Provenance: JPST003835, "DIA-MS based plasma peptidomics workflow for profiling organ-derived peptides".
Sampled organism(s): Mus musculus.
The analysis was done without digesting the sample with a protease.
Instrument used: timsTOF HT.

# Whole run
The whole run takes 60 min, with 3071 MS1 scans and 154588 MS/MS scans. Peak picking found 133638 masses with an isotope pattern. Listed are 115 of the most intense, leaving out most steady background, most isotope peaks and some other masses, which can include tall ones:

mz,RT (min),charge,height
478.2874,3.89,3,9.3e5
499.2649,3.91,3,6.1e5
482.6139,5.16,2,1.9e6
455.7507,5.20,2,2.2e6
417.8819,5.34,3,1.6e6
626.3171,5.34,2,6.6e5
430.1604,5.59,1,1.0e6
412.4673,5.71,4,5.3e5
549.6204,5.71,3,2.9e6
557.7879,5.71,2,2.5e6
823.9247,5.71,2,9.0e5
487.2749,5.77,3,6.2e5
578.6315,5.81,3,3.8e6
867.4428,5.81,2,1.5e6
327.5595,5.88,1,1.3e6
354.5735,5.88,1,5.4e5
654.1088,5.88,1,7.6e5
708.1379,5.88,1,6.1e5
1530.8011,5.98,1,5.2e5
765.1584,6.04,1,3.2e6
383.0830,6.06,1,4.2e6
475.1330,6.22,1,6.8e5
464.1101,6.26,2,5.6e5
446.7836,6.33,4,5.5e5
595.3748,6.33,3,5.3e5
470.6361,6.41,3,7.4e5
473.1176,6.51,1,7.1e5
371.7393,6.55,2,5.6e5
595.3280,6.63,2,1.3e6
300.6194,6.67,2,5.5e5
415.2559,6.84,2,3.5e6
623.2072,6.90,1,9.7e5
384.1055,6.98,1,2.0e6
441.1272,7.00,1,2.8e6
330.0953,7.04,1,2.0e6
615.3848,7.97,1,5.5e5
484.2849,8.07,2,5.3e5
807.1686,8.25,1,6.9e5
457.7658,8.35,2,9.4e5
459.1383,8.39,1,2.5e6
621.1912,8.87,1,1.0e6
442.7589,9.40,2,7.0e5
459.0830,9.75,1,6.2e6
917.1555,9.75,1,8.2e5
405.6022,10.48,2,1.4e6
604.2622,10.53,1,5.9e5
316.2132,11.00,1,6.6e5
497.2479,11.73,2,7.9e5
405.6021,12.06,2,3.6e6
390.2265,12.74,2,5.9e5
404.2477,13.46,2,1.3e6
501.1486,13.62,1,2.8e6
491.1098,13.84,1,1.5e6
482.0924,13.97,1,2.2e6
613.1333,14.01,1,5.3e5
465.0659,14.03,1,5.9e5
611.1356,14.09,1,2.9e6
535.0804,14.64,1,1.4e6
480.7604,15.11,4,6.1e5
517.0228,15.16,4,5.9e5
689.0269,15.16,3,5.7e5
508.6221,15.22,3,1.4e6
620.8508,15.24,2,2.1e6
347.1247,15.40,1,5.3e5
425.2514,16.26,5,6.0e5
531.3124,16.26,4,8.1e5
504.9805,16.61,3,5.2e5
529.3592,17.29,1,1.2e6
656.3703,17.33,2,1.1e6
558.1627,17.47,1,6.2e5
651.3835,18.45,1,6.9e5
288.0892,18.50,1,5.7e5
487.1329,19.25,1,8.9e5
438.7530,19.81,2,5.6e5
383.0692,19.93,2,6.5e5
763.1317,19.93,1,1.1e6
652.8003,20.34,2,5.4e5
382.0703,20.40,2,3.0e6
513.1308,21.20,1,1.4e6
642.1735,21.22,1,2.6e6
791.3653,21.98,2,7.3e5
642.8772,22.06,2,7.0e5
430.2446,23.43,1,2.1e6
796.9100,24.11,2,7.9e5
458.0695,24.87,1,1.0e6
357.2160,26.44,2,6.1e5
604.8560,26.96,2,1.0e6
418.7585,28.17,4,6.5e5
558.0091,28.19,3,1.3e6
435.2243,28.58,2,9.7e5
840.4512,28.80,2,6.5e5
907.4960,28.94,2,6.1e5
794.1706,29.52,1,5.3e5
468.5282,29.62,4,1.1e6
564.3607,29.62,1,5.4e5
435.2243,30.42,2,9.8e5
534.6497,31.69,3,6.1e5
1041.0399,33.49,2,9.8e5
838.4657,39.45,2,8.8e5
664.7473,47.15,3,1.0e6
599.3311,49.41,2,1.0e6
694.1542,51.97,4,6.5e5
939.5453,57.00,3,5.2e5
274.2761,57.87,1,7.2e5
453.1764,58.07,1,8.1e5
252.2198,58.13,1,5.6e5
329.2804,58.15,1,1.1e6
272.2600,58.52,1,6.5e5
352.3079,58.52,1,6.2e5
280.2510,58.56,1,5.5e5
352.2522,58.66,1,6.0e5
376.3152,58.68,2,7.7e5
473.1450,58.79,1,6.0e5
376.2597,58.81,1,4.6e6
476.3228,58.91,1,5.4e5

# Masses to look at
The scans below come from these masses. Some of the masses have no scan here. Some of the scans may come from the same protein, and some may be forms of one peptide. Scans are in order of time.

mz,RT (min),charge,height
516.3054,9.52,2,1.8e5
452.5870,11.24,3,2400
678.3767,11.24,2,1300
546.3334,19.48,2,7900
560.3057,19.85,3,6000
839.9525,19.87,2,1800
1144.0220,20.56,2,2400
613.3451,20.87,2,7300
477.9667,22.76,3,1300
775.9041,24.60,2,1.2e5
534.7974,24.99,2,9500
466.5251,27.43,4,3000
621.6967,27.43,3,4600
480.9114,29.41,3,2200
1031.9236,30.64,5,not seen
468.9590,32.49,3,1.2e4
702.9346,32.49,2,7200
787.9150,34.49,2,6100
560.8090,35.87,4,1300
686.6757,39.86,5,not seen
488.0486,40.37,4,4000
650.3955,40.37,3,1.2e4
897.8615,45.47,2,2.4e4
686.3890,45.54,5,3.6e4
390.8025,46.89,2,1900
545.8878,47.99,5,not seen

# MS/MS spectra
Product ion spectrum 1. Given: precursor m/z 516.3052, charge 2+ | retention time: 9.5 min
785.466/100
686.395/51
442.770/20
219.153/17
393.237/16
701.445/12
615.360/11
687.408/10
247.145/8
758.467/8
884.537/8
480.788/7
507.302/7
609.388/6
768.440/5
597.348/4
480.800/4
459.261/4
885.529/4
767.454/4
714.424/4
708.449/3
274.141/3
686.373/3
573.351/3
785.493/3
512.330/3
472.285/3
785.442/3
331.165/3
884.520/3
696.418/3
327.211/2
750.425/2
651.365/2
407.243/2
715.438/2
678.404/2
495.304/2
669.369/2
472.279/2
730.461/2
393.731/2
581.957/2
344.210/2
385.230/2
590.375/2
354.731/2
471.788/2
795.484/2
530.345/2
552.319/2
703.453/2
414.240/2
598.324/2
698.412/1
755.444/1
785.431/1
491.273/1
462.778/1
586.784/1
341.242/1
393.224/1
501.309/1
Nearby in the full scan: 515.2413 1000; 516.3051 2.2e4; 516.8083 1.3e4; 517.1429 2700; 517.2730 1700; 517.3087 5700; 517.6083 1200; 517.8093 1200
Marked peaks: 274.141 y3 +PSA; 331.165 y4 +G; 459.261 y5 +K; 615.360 y6 +R; 686.395 y7 +A; 785.466 y8 +V; 393.237 y8 2+; 884.537 y9 +V; 442.770 y9 2+; 247.145 b2 +FV; 573.351 b5 +VAR; 701.445 b6 +K; 758.467 b7 +G; 471.788 b9 2+ +PS; 597.348 y6-H2O; 598.324 y6-NH3; 669.369 y7-NH3; 767.454 y8-H2O; 768.440 y8-NH3; 462.778 b9-H2O 2+; 219.153 a2; 507.302 precursor-H2O 2+
Interpretation: FVVARKGPSA [0.99]

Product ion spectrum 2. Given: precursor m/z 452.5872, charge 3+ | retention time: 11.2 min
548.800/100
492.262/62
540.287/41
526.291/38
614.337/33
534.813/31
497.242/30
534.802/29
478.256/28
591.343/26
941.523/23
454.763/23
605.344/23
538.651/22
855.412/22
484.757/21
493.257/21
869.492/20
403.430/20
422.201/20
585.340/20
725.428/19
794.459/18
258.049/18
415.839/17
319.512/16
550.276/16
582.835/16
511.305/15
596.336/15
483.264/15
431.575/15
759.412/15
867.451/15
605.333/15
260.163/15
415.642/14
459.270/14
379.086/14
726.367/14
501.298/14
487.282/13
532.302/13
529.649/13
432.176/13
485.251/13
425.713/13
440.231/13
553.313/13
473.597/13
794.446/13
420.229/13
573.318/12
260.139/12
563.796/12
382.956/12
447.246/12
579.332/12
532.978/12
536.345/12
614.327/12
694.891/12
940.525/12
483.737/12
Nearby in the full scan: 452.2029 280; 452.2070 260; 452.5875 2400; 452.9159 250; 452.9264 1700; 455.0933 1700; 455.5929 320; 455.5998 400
Marked peaks: 260.163 y2 +LQ; 725.428 y6; 869.492 y8 +GS; 940.525 y9 +A; 563.796 y10 2+ +W; 614.327 y11 2+ +T; 759.412 b7; 492.262 b9 2+ +SH; 548.800 b10 2+ +L; 605.344 b11 2+ +L; 579.332 y5-H2O; 794.446 y7-H2O; 605.333 y11-H2O 2+; 483.737 b9-NH3 2+; 540.287 b10-NH3 2+; 596.336 b11-H2O 2+
Interpretation: KTWAGSKSHLLQ [0.99]

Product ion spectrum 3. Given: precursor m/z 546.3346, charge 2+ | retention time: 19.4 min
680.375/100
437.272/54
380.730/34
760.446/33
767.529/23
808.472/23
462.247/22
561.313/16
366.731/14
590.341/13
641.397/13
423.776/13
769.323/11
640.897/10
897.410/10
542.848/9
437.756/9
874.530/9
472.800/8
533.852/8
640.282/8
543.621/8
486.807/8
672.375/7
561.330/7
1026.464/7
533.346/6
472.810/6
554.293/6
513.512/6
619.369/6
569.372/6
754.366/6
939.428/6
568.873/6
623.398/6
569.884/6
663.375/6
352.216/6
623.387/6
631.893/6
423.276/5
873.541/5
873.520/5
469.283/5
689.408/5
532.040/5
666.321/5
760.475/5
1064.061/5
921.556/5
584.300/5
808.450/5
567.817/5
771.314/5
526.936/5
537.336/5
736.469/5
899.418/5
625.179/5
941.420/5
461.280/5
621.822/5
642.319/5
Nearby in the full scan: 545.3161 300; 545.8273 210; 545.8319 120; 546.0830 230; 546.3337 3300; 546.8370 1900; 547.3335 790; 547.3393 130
Marked peaks: 469.283 y4; 680.375 y7 +PGG; 808.472 y8 +K; 921.556 y9 +L; 461.280 y9 2+; 623.387 b7; 760.446 b8 +H; 380.730 b8 2+; 873.520 b9 +L; 437.272 b9 2+; 486.807 b10 2+ +V; 537.336 precursor-H2O 2+; 462.247 int(PGGHL); 561.313 int(PGGHLV)
Interpretation: GLLKPGGHLVT [0.99]

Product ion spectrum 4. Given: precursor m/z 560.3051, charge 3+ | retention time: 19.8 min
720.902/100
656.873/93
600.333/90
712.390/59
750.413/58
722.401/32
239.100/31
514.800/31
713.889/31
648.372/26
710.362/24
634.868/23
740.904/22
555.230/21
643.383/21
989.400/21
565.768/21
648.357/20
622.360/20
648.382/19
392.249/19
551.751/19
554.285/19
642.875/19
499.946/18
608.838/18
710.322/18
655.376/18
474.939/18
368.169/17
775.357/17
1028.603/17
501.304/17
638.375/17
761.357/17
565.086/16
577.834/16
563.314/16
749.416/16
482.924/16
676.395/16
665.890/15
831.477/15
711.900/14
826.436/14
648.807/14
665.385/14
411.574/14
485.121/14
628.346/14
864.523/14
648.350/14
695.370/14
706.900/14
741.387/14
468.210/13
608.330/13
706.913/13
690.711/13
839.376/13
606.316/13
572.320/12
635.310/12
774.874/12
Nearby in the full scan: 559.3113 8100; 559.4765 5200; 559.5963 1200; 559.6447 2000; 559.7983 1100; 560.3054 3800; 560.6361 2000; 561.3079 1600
Marked peaks: 239.100 y2 +GY; 638.375 b6; 1028.603 b9 +KVY; 514.800 b9 2+; 600.333 b11 2+ +NG; 656.873 b12 2+ +L; 720.902 b13 2+ +Q; 749.416 b14 2+ +G; 563.314 b10-NH3 2+; 648.357 b12-NH3 2+; 711.900 b13-H2O 2+; 712.390 b13-NH3 2+; 740.904 b14-NH3 2+
Interpretation: KQGPVQKVYNGLQGY [0.90]

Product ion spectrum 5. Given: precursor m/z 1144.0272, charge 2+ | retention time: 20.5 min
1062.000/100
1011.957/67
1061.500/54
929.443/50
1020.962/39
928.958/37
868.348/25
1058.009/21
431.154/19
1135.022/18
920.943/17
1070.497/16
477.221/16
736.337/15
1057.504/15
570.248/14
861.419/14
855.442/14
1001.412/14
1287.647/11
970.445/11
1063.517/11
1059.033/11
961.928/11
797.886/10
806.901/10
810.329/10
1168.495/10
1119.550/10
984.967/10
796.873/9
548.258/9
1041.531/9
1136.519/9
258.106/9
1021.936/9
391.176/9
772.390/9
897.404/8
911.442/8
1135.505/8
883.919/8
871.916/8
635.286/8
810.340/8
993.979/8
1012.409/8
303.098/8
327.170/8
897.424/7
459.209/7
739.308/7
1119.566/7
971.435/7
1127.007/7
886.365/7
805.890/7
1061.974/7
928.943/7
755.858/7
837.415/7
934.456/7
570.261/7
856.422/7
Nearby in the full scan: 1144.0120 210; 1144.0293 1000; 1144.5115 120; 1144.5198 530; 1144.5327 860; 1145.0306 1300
Marked peaks: 477.221 y4; 548.258 y5 +A; 635.286 y6 +S; 736.337 y7 +T; 1119.550 y11; 1287.647 y13 +PA; 928.943 y18 2+; 1057.504 y20 2+ +EQ; 303.098 b2 +[Acetyl]-ME; 431.154 b3 +Q; 886.365 b7; 1168.495 b10 +NPA; 970.445 b18 2+; 1020.962 b19 2+ +T; 1070.497 b20 2+ +V; 459.209 y4-H2O; 871.916 y17-NH3 2+; 739.308 b6-H2O; 868.348 b7-H2O; 897.404 b17-NH3 2+; 961.928 b18-NH3 2+; 1011.957 b19-H2O 2+; 1061.500 b20-H2O 2+; 1061.974 b20-NH3 2+; 1135.022 precursor-H2O 2+; 1135.505 precursor-NH3 2+; 258.106 int(EQ); 570.248 int(PQTEN); 1058.009 y20 2+ isotope; 1062.000 b20-H2O 2+ isotope
Interpretation: [Acetyl]-MEQPQTENPAPSKATSAETVE [0.99]

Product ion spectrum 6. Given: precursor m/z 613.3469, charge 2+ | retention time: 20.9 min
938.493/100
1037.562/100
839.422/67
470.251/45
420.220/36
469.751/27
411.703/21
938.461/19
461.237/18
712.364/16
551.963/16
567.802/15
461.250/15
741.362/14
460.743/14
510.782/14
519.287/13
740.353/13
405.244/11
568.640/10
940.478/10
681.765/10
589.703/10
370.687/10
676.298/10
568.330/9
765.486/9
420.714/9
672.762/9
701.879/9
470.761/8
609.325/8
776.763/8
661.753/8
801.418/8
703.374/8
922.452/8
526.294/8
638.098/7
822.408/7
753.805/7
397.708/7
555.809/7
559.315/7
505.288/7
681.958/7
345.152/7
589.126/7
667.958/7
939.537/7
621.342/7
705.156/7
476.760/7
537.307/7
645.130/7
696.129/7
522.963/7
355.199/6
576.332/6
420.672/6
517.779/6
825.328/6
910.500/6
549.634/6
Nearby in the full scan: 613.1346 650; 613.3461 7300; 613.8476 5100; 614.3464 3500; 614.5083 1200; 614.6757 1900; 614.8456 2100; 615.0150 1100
Marked peaks: 355.199 b3 +PKE; 740.353 b6 +QQE; 370.687 b6 2+; 839.422 b7 +V; 420.220 b7 2+; 938.493 b8 +V; 469.751 b8 2+; 1037.562 b9 +V; 519.287 b9 2+; 555.809 y10-H2O 2+; 822.408 b7-NH3; 411.703 b7-NH3 2+; 460.743 b8-H2O 2+; 461.237 b8-NH3 2+; 712.364 a6; 910.500 a8
Interpretation: PKEQQEVVVLG [0.98]

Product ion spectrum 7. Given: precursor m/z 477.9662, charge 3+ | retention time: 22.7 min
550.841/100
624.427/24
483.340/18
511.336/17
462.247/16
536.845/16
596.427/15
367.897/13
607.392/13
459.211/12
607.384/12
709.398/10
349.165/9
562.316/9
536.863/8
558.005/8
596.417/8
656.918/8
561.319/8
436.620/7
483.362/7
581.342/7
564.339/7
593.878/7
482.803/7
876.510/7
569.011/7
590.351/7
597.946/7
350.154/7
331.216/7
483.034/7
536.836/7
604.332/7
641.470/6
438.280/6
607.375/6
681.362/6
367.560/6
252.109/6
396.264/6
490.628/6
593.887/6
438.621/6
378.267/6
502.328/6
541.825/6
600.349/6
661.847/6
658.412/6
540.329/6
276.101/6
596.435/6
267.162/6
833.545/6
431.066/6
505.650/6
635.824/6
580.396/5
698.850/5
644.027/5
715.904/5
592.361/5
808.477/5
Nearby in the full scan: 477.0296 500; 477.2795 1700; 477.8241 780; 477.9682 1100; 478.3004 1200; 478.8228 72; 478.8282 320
Relative to scan 3, this peptide measures about 340.22 Da heavier. Shared peaks include scan 3's y8. Moved by the same mass, divided by the ion's charge: scan 3's b8 2+ to 550.841 (b11 2+ here), b9 2+ to 607.384 (b12 2+ here), b10 2+ to 656.918 (b13 2+ here).
Marked peaks: 808.477 y8; 511.336 b5; 624.427 b6 +L; 550.841 b11 2+; 607.384 b12 2+ +L; 656.918 b13 2+ +V; 607.392 b6-NH3; 483.340 a5; 596.427 a6; 252.109 int(GGH); 349.165 int(PGGH); 396.264 int(LKPG); 462.247 int(PGGHL); 561.319 int(PGGHLV)
Interpretation: RLAGLLKPGGHLVT [0.90]

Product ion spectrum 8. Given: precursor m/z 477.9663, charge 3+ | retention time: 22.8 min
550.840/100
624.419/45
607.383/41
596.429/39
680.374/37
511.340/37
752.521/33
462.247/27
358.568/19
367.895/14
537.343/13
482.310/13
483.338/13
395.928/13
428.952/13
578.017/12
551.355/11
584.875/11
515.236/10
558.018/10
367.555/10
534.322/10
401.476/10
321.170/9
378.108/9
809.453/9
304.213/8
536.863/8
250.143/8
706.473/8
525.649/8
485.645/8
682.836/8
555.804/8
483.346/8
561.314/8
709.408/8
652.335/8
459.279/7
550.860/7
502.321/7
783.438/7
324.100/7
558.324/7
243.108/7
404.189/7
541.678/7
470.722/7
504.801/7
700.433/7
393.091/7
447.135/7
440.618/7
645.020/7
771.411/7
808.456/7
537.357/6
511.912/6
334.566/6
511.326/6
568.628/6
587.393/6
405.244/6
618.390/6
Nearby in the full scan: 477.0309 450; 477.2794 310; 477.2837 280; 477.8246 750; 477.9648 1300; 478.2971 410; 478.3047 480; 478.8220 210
The same precursor as scan 7 and at about the same time. The peaks in common include that scan's b5, b6, b11 2+ and b12 2+.
Marked peaks: 680.374 y7; 808.456 y8 +K; 511.340 b5; 624.419 b6 +L; 752.521 b7 +K; 482.310 b10 2+ +PGG; 550.840 b11 2+ +H; 607.383 b12 2+ +L; 483.338 a5; 596.429 a6; 462.247 int(PGGHL); 561.314 int(PGGHLV)
Interpretation: RLAGLLKPGGHLVT [0.90]

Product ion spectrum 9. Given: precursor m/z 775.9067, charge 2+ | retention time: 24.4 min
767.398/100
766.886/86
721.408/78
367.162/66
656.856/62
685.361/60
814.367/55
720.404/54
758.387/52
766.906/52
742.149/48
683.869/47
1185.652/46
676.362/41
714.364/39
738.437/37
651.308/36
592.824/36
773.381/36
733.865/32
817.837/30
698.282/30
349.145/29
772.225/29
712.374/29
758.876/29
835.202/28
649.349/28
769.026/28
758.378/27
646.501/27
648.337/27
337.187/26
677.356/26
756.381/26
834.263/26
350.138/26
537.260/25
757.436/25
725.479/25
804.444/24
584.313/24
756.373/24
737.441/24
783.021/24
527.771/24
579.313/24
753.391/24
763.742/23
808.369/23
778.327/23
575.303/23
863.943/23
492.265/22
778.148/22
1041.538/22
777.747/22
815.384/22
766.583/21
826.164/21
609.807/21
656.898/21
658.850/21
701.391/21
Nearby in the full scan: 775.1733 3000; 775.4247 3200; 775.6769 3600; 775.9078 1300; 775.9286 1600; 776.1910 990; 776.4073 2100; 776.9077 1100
Against scan 4, this peptide measures about 128.09 Da lighter. Moved by the same mass, divided by the ion's charge: scan 4's b12 2+ to 592.824 (b11 2+ here), b13 2+ to 656.856 (b12 2+ here), b14 2+ to 685.361 (b13 2+ here).
Marked peaks: 367.162 y3 +QGY; 537.260 y5 +GL; 651.308 y6 +N; 814.367 y7 +Y; 1041.538 y9 +KV; 737.441 b7; 592.824 b11 2+; 656.856 b12 2+ +Q; 685.361 b13 2+ +G; 350.138 y3-NH3; 492.265 b5-H2O; 720.404 b7-NH3; 527.771 b10-NH3 2+; 584.313 b11-NH3 2+; 648.337 b12-NH3 2+; 676.362 b13-H2O 2+; 766.906 precursor-H2O 2+; 767.398 precursor-NH3 2+
Interpretation: QGPVQKVYNGLQGY [0.99]

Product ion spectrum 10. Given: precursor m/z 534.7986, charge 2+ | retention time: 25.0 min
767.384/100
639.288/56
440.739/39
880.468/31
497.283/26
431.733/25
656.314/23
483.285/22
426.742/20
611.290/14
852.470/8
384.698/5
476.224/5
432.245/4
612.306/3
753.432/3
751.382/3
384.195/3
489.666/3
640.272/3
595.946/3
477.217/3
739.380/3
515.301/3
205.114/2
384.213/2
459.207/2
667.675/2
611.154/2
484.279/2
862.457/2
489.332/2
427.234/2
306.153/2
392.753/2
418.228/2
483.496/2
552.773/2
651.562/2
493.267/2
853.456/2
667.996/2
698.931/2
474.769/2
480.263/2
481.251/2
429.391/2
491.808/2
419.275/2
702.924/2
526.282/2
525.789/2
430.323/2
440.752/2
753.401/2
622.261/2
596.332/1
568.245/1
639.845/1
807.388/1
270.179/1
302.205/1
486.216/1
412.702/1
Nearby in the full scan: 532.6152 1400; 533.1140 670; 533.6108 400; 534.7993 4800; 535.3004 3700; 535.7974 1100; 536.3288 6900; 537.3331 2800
Marked peaks: 302.205 y3 +ILG; 476.224 b4; 639.288 b5 +Y; 767.384 b6 +K; 384.195 b6 2+; 880.468 b7 +I; 440.739 b7 2+; 497.283 b8 2+ +L; 622.261 b5-NH3; 862.457 b7-H2O; 431.733 b7-H2O 2+; 611.290 a5; 852.470 a7; 525.789 precursor-H2O 2+; 526.282 precursor-NH3 2+
Interpretation: GRDFYKILG [0.99]

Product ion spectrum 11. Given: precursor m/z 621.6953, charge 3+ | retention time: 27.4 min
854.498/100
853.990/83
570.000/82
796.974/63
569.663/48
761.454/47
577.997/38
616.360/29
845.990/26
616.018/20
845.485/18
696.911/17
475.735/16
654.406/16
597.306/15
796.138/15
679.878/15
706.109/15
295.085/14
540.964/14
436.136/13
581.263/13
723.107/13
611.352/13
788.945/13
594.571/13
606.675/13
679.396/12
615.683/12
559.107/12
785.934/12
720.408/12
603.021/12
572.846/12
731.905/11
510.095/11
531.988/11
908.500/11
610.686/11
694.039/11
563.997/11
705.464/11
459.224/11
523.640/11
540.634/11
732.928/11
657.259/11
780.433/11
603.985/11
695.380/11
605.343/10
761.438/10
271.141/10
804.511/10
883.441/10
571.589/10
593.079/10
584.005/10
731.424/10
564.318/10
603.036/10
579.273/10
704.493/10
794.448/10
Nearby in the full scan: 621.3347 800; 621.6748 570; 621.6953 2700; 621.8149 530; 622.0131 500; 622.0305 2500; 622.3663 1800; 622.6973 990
Marked peaks: 654.406 y11 2+; 761.454 y13 2+ +DV; 796.974 y14 2+ +A; 853.990 y15 2+ +N; 569.663 y15 3+; 271.141 b3 +GVN; 475.735 b9 2+; 845.485 y15-NH3 2+; 616.018 precursor-NH3 3+; 570.000 y15 3+ isotope; 845.990 y15-NH3 2+ isotope; 854.498 y15 2+ isotope
Interpretation: GVNADVEKHLELGKKLL [0.90]

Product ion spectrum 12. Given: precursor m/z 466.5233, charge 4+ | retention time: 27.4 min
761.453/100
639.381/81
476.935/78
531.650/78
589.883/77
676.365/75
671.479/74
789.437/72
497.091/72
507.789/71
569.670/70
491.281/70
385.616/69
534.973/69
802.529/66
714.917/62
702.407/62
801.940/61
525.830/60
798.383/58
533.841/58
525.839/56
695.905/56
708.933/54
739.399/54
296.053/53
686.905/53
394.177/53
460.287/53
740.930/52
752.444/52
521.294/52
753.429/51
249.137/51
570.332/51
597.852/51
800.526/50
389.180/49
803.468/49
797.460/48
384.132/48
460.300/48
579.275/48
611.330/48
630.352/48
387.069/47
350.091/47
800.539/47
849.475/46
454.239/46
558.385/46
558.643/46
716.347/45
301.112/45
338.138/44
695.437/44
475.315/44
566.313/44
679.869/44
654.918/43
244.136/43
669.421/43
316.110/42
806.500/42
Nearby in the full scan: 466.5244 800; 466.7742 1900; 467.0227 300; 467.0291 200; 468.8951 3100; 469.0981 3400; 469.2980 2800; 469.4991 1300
Marked peaks: 671.479 y6; 800.526 y7 +E; 525.839 y9 2+ +HL; 589.883 y10 2+ +K; 761.453 y13 2+ +DVE; 531.650 y14 3+ +A; 569.670 y15 3+ +N; 695.437 y12-NH3 2+; 752.444 y13-H2O 2+
Interpretation: GVNADVEKHLELGKKLL [0.90]

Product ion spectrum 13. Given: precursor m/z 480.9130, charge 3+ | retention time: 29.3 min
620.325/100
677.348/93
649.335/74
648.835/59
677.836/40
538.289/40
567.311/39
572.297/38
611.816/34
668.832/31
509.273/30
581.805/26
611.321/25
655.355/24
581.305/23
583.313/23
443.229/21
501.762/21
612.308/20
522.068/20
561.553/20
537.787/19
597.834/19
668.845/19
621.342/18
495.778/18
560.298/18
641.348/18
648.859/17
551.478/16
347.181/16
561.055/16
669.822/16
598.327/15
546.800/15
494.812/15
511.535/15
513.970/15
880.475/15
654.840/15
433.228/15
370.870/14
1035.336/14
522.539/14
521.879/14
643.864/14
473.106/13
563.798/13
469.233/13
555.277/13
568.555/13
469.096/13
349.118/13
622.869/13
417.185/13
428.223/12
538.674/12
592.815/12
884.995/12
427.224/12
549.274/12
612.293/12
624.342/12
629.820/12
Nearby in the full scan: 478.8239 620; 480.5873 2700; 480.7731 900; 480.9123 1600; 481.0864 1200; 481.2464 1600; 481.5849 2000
Marked peaks: 417.185 y3 +HFN; 620.325 y9 2+; 648.835 y10 2+ +G; 677.348 y11 2+ +G; 581.305 b10 2+; 654.840 b11 2+ +F; 611.816 y9-NH3 2+; 668.832 y11-NH3 2+; 572.297 b10-H2O 2+; 560.298 int(FKFH); 581.805 b10 2+ isotope; 649.335 y10 2+ isotope
Interpretation: SGGPFRFKFHFN [0.99]

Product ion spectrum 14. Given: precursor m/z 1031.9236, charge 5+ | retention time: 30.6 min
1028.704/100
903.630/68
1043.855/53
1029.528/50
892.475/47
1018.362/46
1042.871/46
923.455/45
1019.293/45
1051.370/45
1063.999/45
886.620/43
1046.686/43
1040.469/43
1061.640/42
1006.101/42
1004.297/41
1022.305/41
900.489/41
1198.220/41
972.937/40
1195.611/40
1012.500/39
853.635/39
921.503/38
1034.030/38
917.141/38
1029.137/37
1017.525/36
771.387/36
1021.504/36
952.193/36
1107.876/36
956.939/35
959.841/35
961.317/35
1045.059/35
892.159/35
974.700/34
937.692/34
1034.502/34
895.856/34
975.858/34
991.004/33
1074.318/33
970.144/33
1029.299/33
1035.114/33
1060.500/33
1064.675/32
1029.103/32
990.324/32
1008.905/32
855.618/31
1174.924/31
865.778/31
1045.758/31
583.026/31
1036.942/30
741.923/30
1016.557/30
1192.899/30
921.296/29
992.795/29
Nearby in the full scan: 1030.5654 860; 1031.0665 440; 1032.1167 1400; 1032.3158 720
Marked peaks: nothing assigned
Interpretation: no reliable match

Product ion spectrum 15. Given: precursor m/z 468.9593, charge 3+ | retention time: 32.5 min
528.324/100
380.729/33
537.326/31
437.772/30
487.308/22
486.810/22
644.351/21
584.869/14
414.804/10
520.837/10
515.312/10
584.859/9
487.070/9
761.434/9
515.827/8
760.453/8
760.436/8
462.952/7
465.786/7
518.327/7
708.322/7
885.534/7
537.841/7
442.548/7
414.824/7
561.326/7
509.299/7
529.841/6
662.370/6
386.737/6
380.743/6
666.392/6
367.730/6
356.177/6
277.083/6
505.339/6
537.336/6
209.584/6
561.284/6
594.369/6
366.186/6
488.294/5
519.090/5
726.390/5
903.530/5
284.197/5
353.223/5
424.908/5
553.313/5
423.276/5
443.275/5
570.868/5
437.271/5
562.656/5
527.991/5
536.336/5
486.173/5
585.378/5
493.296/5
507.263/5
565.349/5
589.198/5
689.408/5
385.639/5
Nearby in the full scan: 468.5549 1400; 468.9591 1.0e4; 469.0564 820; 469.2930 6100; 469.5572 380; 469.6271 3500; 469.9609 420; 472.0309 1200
Against scan 3, the neutral mass is about 313.20 Da heavier. The peaks in common include that scan's b8, b8 2+, b9 2+ and b10 2+.
Marked peaks: 561.326 y11 2+; 284.197 b3 +GLL; 760.453 b8; 380.729 b8 2+; 437.271 b9 2+ +L; 486.810 b10 2+ +V; 537.326 b11 2+ +T; 488.294 y10-H2O 2+; 528.324 b11-H2O 2+; 584.859 b12-H2O 2+; 462.952 precursor-H2O 3+; 487.308 b10 2+ isotope
Interpretation: GLLKPGGHLVTLVT [0.90]

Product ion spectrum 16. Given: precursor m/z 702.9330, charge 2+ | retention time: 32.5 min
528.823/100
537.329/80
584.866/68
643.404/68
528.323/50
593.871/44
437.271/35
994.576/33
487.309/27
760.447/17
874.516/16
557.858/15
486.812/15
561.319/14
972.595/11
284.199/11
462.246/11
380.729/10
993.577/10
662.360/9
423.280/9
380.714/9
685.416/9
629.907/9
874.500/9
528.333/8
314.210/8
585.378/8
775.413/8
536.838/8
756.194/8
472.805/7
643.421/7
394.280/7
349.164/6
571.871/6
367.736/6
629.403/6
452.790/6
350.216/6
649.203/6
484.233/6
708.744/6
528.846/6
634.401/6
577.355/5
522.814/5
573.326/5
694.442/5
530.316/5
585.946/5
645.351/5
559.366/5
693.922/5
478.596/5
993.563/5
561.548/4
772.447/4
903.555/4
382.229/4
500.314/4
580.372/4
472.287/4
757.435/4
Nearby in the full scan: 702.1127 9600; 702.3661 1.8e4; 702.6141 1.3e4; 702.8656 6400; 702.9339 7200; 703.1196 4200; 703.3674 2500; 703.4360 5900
The same neutral mass as scan 15, in a different charge state and at about the same time. Recurring here: that scan's b3, b8, b8 2+, b9 2+, b10 2+ and b11 2+.
Marked peaks: 993.577 y10; 284.199 b3 +GLL; 760.447 b8; 380.729 b8 2+; 437.271 b9 2+ +L; 972.595 b10 +V; 486.812 b10 2+; 537.329 b11 2+ +T; 593.871 b12 2+ +L; 643.404 b13 2+ +V; 314.210 y3-H2O; 394.280 b4-H2O; 528.323 b11-H2O 2+; 528.823 b11-NH3 2+; 584.866 b12-H2O 2+; 634.401 b13-H2O 2+; 693.922 precursor-H2O 2+; 349.164 int(PGGH); 462.246 int(PGGHL); 561.319 int(PGGHLV)
Interpretation: GLLKPGGHLVTLVT [0.99]

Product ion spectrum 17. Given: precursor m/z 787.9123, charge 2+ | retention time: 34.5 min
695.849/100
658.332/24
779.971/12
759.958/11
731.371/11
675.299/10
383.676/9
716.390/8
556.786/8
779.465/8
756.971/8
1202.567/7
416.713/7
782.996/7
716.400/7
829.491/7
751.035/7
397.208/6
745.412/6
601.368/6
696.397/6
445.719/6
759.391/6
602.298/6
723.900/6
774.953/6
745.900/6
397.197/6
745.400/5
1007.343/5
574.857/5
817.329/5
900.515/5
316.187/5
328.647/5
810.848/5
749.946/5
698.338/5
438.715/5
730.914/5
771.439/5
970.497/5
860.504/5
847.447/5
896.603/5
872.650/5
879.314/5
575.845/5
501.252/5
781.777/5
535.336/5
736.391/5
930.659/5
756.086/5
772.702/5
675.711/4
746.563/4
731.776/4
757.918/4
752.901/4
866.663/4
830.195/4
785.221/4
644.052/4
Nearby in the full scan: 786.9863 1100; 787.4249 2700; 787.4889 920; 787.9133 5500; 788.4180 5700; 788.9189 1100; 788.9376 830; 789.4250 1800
Marked peaks: 601.368 y6; 716.390 y7 +D; 829.491 y8 +L; 900.515 y9 +A; 695.849 y13 2+; 731.371 y14 2+ +A; 397.208 b4; 675.299 b6 +YD
Interpretation: LAPDYDALDVANKIG [0.99]

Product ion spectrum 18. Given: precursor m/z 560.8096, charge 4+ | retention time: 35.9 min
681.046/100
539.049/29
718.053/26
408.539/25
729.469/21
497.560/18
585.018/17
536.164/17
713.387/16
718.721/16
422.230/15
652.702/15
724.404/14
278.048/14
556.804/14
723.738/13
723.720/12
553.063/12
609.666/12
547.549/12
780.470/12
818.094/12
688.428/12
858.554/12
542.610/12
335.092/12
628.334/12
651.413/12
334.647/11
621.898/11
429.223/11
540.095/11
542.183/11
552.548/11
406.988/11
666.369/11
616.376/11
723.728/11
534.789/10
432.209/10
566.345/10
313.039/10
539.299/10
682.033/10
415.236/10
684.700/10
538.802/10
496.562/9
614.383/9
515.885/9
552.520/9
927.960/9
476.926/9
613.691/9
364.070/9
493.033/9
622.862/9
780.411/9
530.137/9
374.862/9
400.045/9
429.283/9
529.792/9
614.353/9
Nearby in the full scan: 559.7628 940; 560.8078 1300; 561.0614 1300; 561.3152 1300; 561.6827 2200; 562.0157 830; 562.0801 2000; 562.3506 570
Marked peaks: 616.376 y5; 729.469 y6 +I; 429.283 y7 2+ +K; 780.470 y13 2+; 613.691 y16 3+ +AAH; 681.046 y18 3+ +SD; 723.728 y19 3+ +Q; 415.236 y3-NH3
Interpretation: AQSDAAHNALQYLKIIAERK [0.90]

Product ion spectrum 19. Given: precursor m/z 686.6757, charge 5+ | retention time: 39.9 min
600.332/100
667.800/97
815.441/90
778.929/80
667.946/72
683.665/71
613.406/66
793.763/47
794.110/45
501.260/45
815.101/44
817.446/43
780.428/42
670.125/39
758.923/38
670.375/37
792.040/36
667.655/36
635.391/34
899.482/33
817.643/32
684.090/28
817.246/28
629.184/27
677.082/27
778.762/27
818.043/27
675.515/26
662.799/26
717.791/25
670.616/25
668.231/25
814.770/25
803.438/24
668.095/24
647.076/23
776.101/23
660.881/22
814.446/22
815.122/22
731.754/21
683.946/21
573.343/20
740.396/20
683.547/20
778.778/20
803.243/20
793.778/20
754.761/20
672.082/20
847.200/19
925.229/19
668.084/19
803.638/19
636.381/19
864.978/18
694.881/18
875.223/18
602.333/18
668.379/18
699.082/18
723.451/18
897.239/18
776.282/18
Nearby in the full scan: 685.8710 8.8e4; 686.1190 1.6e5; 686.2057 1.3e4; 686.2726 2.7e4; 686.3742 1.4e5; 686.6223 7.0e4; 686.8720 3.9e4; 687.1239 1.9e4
Marked peaks: nothing assigned
Interpretation: no peptide assigned

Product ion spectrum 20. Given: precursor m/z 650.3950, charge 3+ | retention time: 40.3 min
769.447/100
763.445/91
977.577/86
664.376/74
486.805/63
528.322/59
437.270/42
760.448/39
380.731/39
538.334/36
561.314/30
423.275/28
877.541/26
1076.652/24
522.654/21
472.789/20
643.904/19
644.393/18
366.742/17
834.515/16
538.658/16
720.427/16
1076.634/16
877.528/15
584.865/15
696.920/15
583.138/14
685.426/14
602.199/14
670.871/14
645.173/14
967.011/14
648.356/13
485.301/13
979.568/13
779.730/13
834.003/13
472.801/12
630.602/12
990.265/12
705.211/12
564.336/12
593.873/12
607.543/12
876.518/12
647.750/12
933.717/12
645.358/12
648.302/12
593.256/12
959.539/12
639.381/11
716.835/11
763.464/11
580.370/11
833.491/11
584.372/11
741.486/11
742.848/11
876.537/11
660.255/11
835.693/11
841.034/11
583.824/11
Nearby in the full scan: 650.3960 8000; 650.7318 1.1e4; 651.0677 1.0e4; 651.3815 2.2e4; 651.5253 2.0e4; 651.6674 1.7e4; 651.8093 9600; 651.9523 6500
Relative to scan 15, the neutral mass is about 544.31 Da heavier. The peaks in common include that scan's b8, b8 2+, b9 2+ and b10 2+. Shifted by that mass, divided by the ion's charge: scan 15's y11 2+ to 833.491 (y15 2+ here).
Marked peaks: 664.376 y5; 763.445 y6 +V; 876.537 y7 +L; 977.577 y8 +T; 1076.652 y9 +V; 769.447 y14 2+; 833.491 y15 2+ +K; 760.448 b8; 380.731 b8 2+; 437.270 b9 2+ +L; 486.805 b10 2+ +V; 593.873 b12 2+ +TL; 528.322 b11-H2O 2+; 584.865 b12-H2O 2+; 685.426 b14-NH3 2+; 644.393 precursor-H2O 3+; 561.314 int(PGGHLV)
Interpretation: GLLKPGGHLVTLVTLRFQ [0.90]

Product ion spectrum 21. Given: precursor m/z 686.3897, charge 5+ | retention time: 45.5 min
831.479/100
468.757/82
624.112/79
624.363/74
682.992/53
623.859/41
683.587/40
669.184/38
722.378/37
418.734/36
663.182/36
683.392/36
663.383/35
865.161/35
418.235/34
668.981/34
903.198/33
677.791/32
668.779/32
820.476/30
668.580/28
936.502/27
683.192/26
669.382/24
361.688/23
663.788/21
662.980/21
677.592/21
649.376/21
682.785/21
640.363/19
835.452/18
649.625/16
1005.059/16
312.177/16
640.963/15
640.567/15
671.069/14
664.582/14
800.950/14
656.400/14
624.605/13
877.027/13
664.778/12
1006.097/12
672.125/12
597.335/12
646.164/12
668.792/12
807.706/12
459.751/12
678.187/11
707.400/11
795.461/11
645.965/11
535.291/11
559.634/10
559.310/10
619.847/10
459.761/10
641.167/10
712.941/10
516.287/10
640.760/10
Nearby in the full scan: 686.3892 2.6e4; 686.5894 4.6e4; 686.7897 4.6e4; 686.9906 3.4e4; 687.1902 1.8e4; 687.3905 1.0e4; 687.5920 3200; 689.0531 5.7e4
Marked peaks: nothing assigned
Interpretation: no reliable match

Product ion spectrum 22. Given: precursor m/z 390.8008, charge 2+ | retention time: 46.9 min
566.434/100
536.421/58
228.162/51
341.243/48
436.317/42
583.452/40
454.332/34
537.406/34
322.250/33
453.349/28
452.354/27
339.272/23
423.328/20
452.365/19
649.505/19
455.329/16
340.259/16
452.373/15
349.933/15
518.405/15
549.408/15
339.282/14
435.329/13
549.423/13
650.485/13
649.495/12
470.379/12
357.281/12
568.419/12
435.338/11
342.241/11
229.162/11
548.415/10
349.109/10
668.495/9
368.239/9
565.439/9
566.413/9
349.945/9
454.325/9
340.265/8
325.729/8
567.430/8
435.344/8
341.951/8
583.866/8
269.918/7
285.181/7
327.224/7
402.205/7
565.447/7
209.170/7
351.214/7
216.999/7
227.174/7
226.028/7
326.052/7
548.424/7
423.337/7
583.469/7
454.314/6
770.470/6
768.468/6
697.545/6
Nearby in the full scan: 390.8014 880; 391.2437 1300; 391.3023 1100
Marked peaks: nothing assigned
Interpretation: no confident match

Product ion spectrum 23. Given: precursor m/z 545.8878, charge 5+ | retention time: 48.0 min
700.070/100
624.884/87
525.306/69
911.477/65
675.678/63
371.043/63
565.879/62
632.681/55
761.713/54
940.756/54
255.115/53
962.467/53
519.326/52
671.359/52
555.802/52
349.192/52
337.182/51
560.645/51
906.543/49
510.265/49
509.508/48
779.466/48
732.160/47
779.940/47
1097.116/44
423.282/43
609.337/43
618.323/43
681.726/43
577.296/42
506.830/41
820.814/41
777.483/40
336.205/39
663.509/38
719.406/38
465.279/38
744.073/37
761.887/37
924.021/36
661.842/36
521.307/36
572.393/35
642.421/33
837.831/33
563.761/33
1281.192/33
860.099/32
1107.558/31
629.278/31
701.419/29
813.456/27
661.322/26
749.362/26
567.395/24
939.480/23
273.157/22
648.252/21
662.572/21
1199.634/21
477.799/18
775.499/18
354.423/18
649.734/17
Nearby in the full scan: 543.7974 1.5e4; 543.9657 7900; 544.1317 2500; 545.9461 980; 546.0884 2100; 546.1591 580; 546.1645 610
Marked peaks: nothing assigned
Interpretation: no reliable match

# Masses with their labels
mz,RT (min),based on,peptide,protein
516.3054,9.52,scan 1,FVVARKGPSA,Inmt
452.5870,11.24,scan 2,KTWAGSKSHLLQ,Mrm2
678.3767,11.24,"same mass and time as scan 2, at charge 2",KTWAGSKSHLLQ,Mrm2
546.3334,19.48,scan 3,GLLKPGGHLVT,Inmt
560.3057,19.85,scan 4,KQGPVQKVYNGLQGY,Dnajb11
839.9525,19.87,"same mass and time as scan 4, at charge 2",KQGPVQKVYNGLQGY,Dnajb11
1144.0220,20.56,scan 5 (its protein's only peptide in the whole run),[Acetyl]-MEQPQTENPAPSKATSAETVE,Mindy1 (rests on one peptide)
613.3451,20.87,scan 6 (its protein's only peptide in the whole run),PKEQQEVVVLG,Ifitm1 (rests on one peptide)
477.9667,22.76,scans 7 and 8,RLAGLLKPGGHLVT,Inmt
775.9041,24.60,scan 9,QGPVQKVYNGLQGY,Dnajb11
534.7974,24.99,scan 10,GRDFYKILG,Dnajb11
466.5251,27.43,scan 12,GVNADVEKHLELGKKLL,Dnajc3
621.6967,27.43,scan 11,GVNADVEKHLELGKKLL,Dnajc3
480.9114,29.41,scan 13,SGGPFRFKFHFN,Dnajc3
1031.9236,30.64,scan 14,unknown,-
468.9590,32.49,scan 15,GLLKPGGHLVTLVT,Inmt
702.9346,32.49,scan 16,GLLKPGGHLVTLVT,Inmt
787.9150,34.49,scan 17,LAPDYDALDVANKIG,Rpl23a
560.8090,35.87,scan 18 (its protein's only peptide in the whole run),AQSDAAHNALQYLKIIAERK,Prkra (rests on one peptide)
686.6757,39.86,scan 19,unknown,-
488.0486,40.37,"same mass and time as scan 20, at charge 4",GLLKPGGHLVTLVTLRFQ,Inmt
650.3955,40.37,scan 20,GLLKPGGHLVTLVTLRFQ,Inmt
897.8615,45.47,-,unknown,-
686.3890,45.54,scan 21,unknown,-
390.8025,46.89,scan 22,unknown,-
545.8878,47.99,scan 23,unknown,-

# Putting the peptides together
- Scans 1, 3, 7, 8, 15, 16 and 20: 5 peptides of Indolethylamine N-methyltransferase (Inmt, P40936). These scans cover residues 183-203 and 255-264 of its 264 residues.
- Scans 4, 9 and 10: 3 peptides of DnaJ homolog subfamily B member 11 (Dnajb11, Q99KV1). These scans cover residues 23-31 and 344-358 of its 358 residues.
- Scans 11, 12 and 13: 2 peptides of DnaJ homolog subfamily C member 3 (Dnajc3, Q91YW3). These scans cover residues 32-48 and 493-504 of its 504 residues.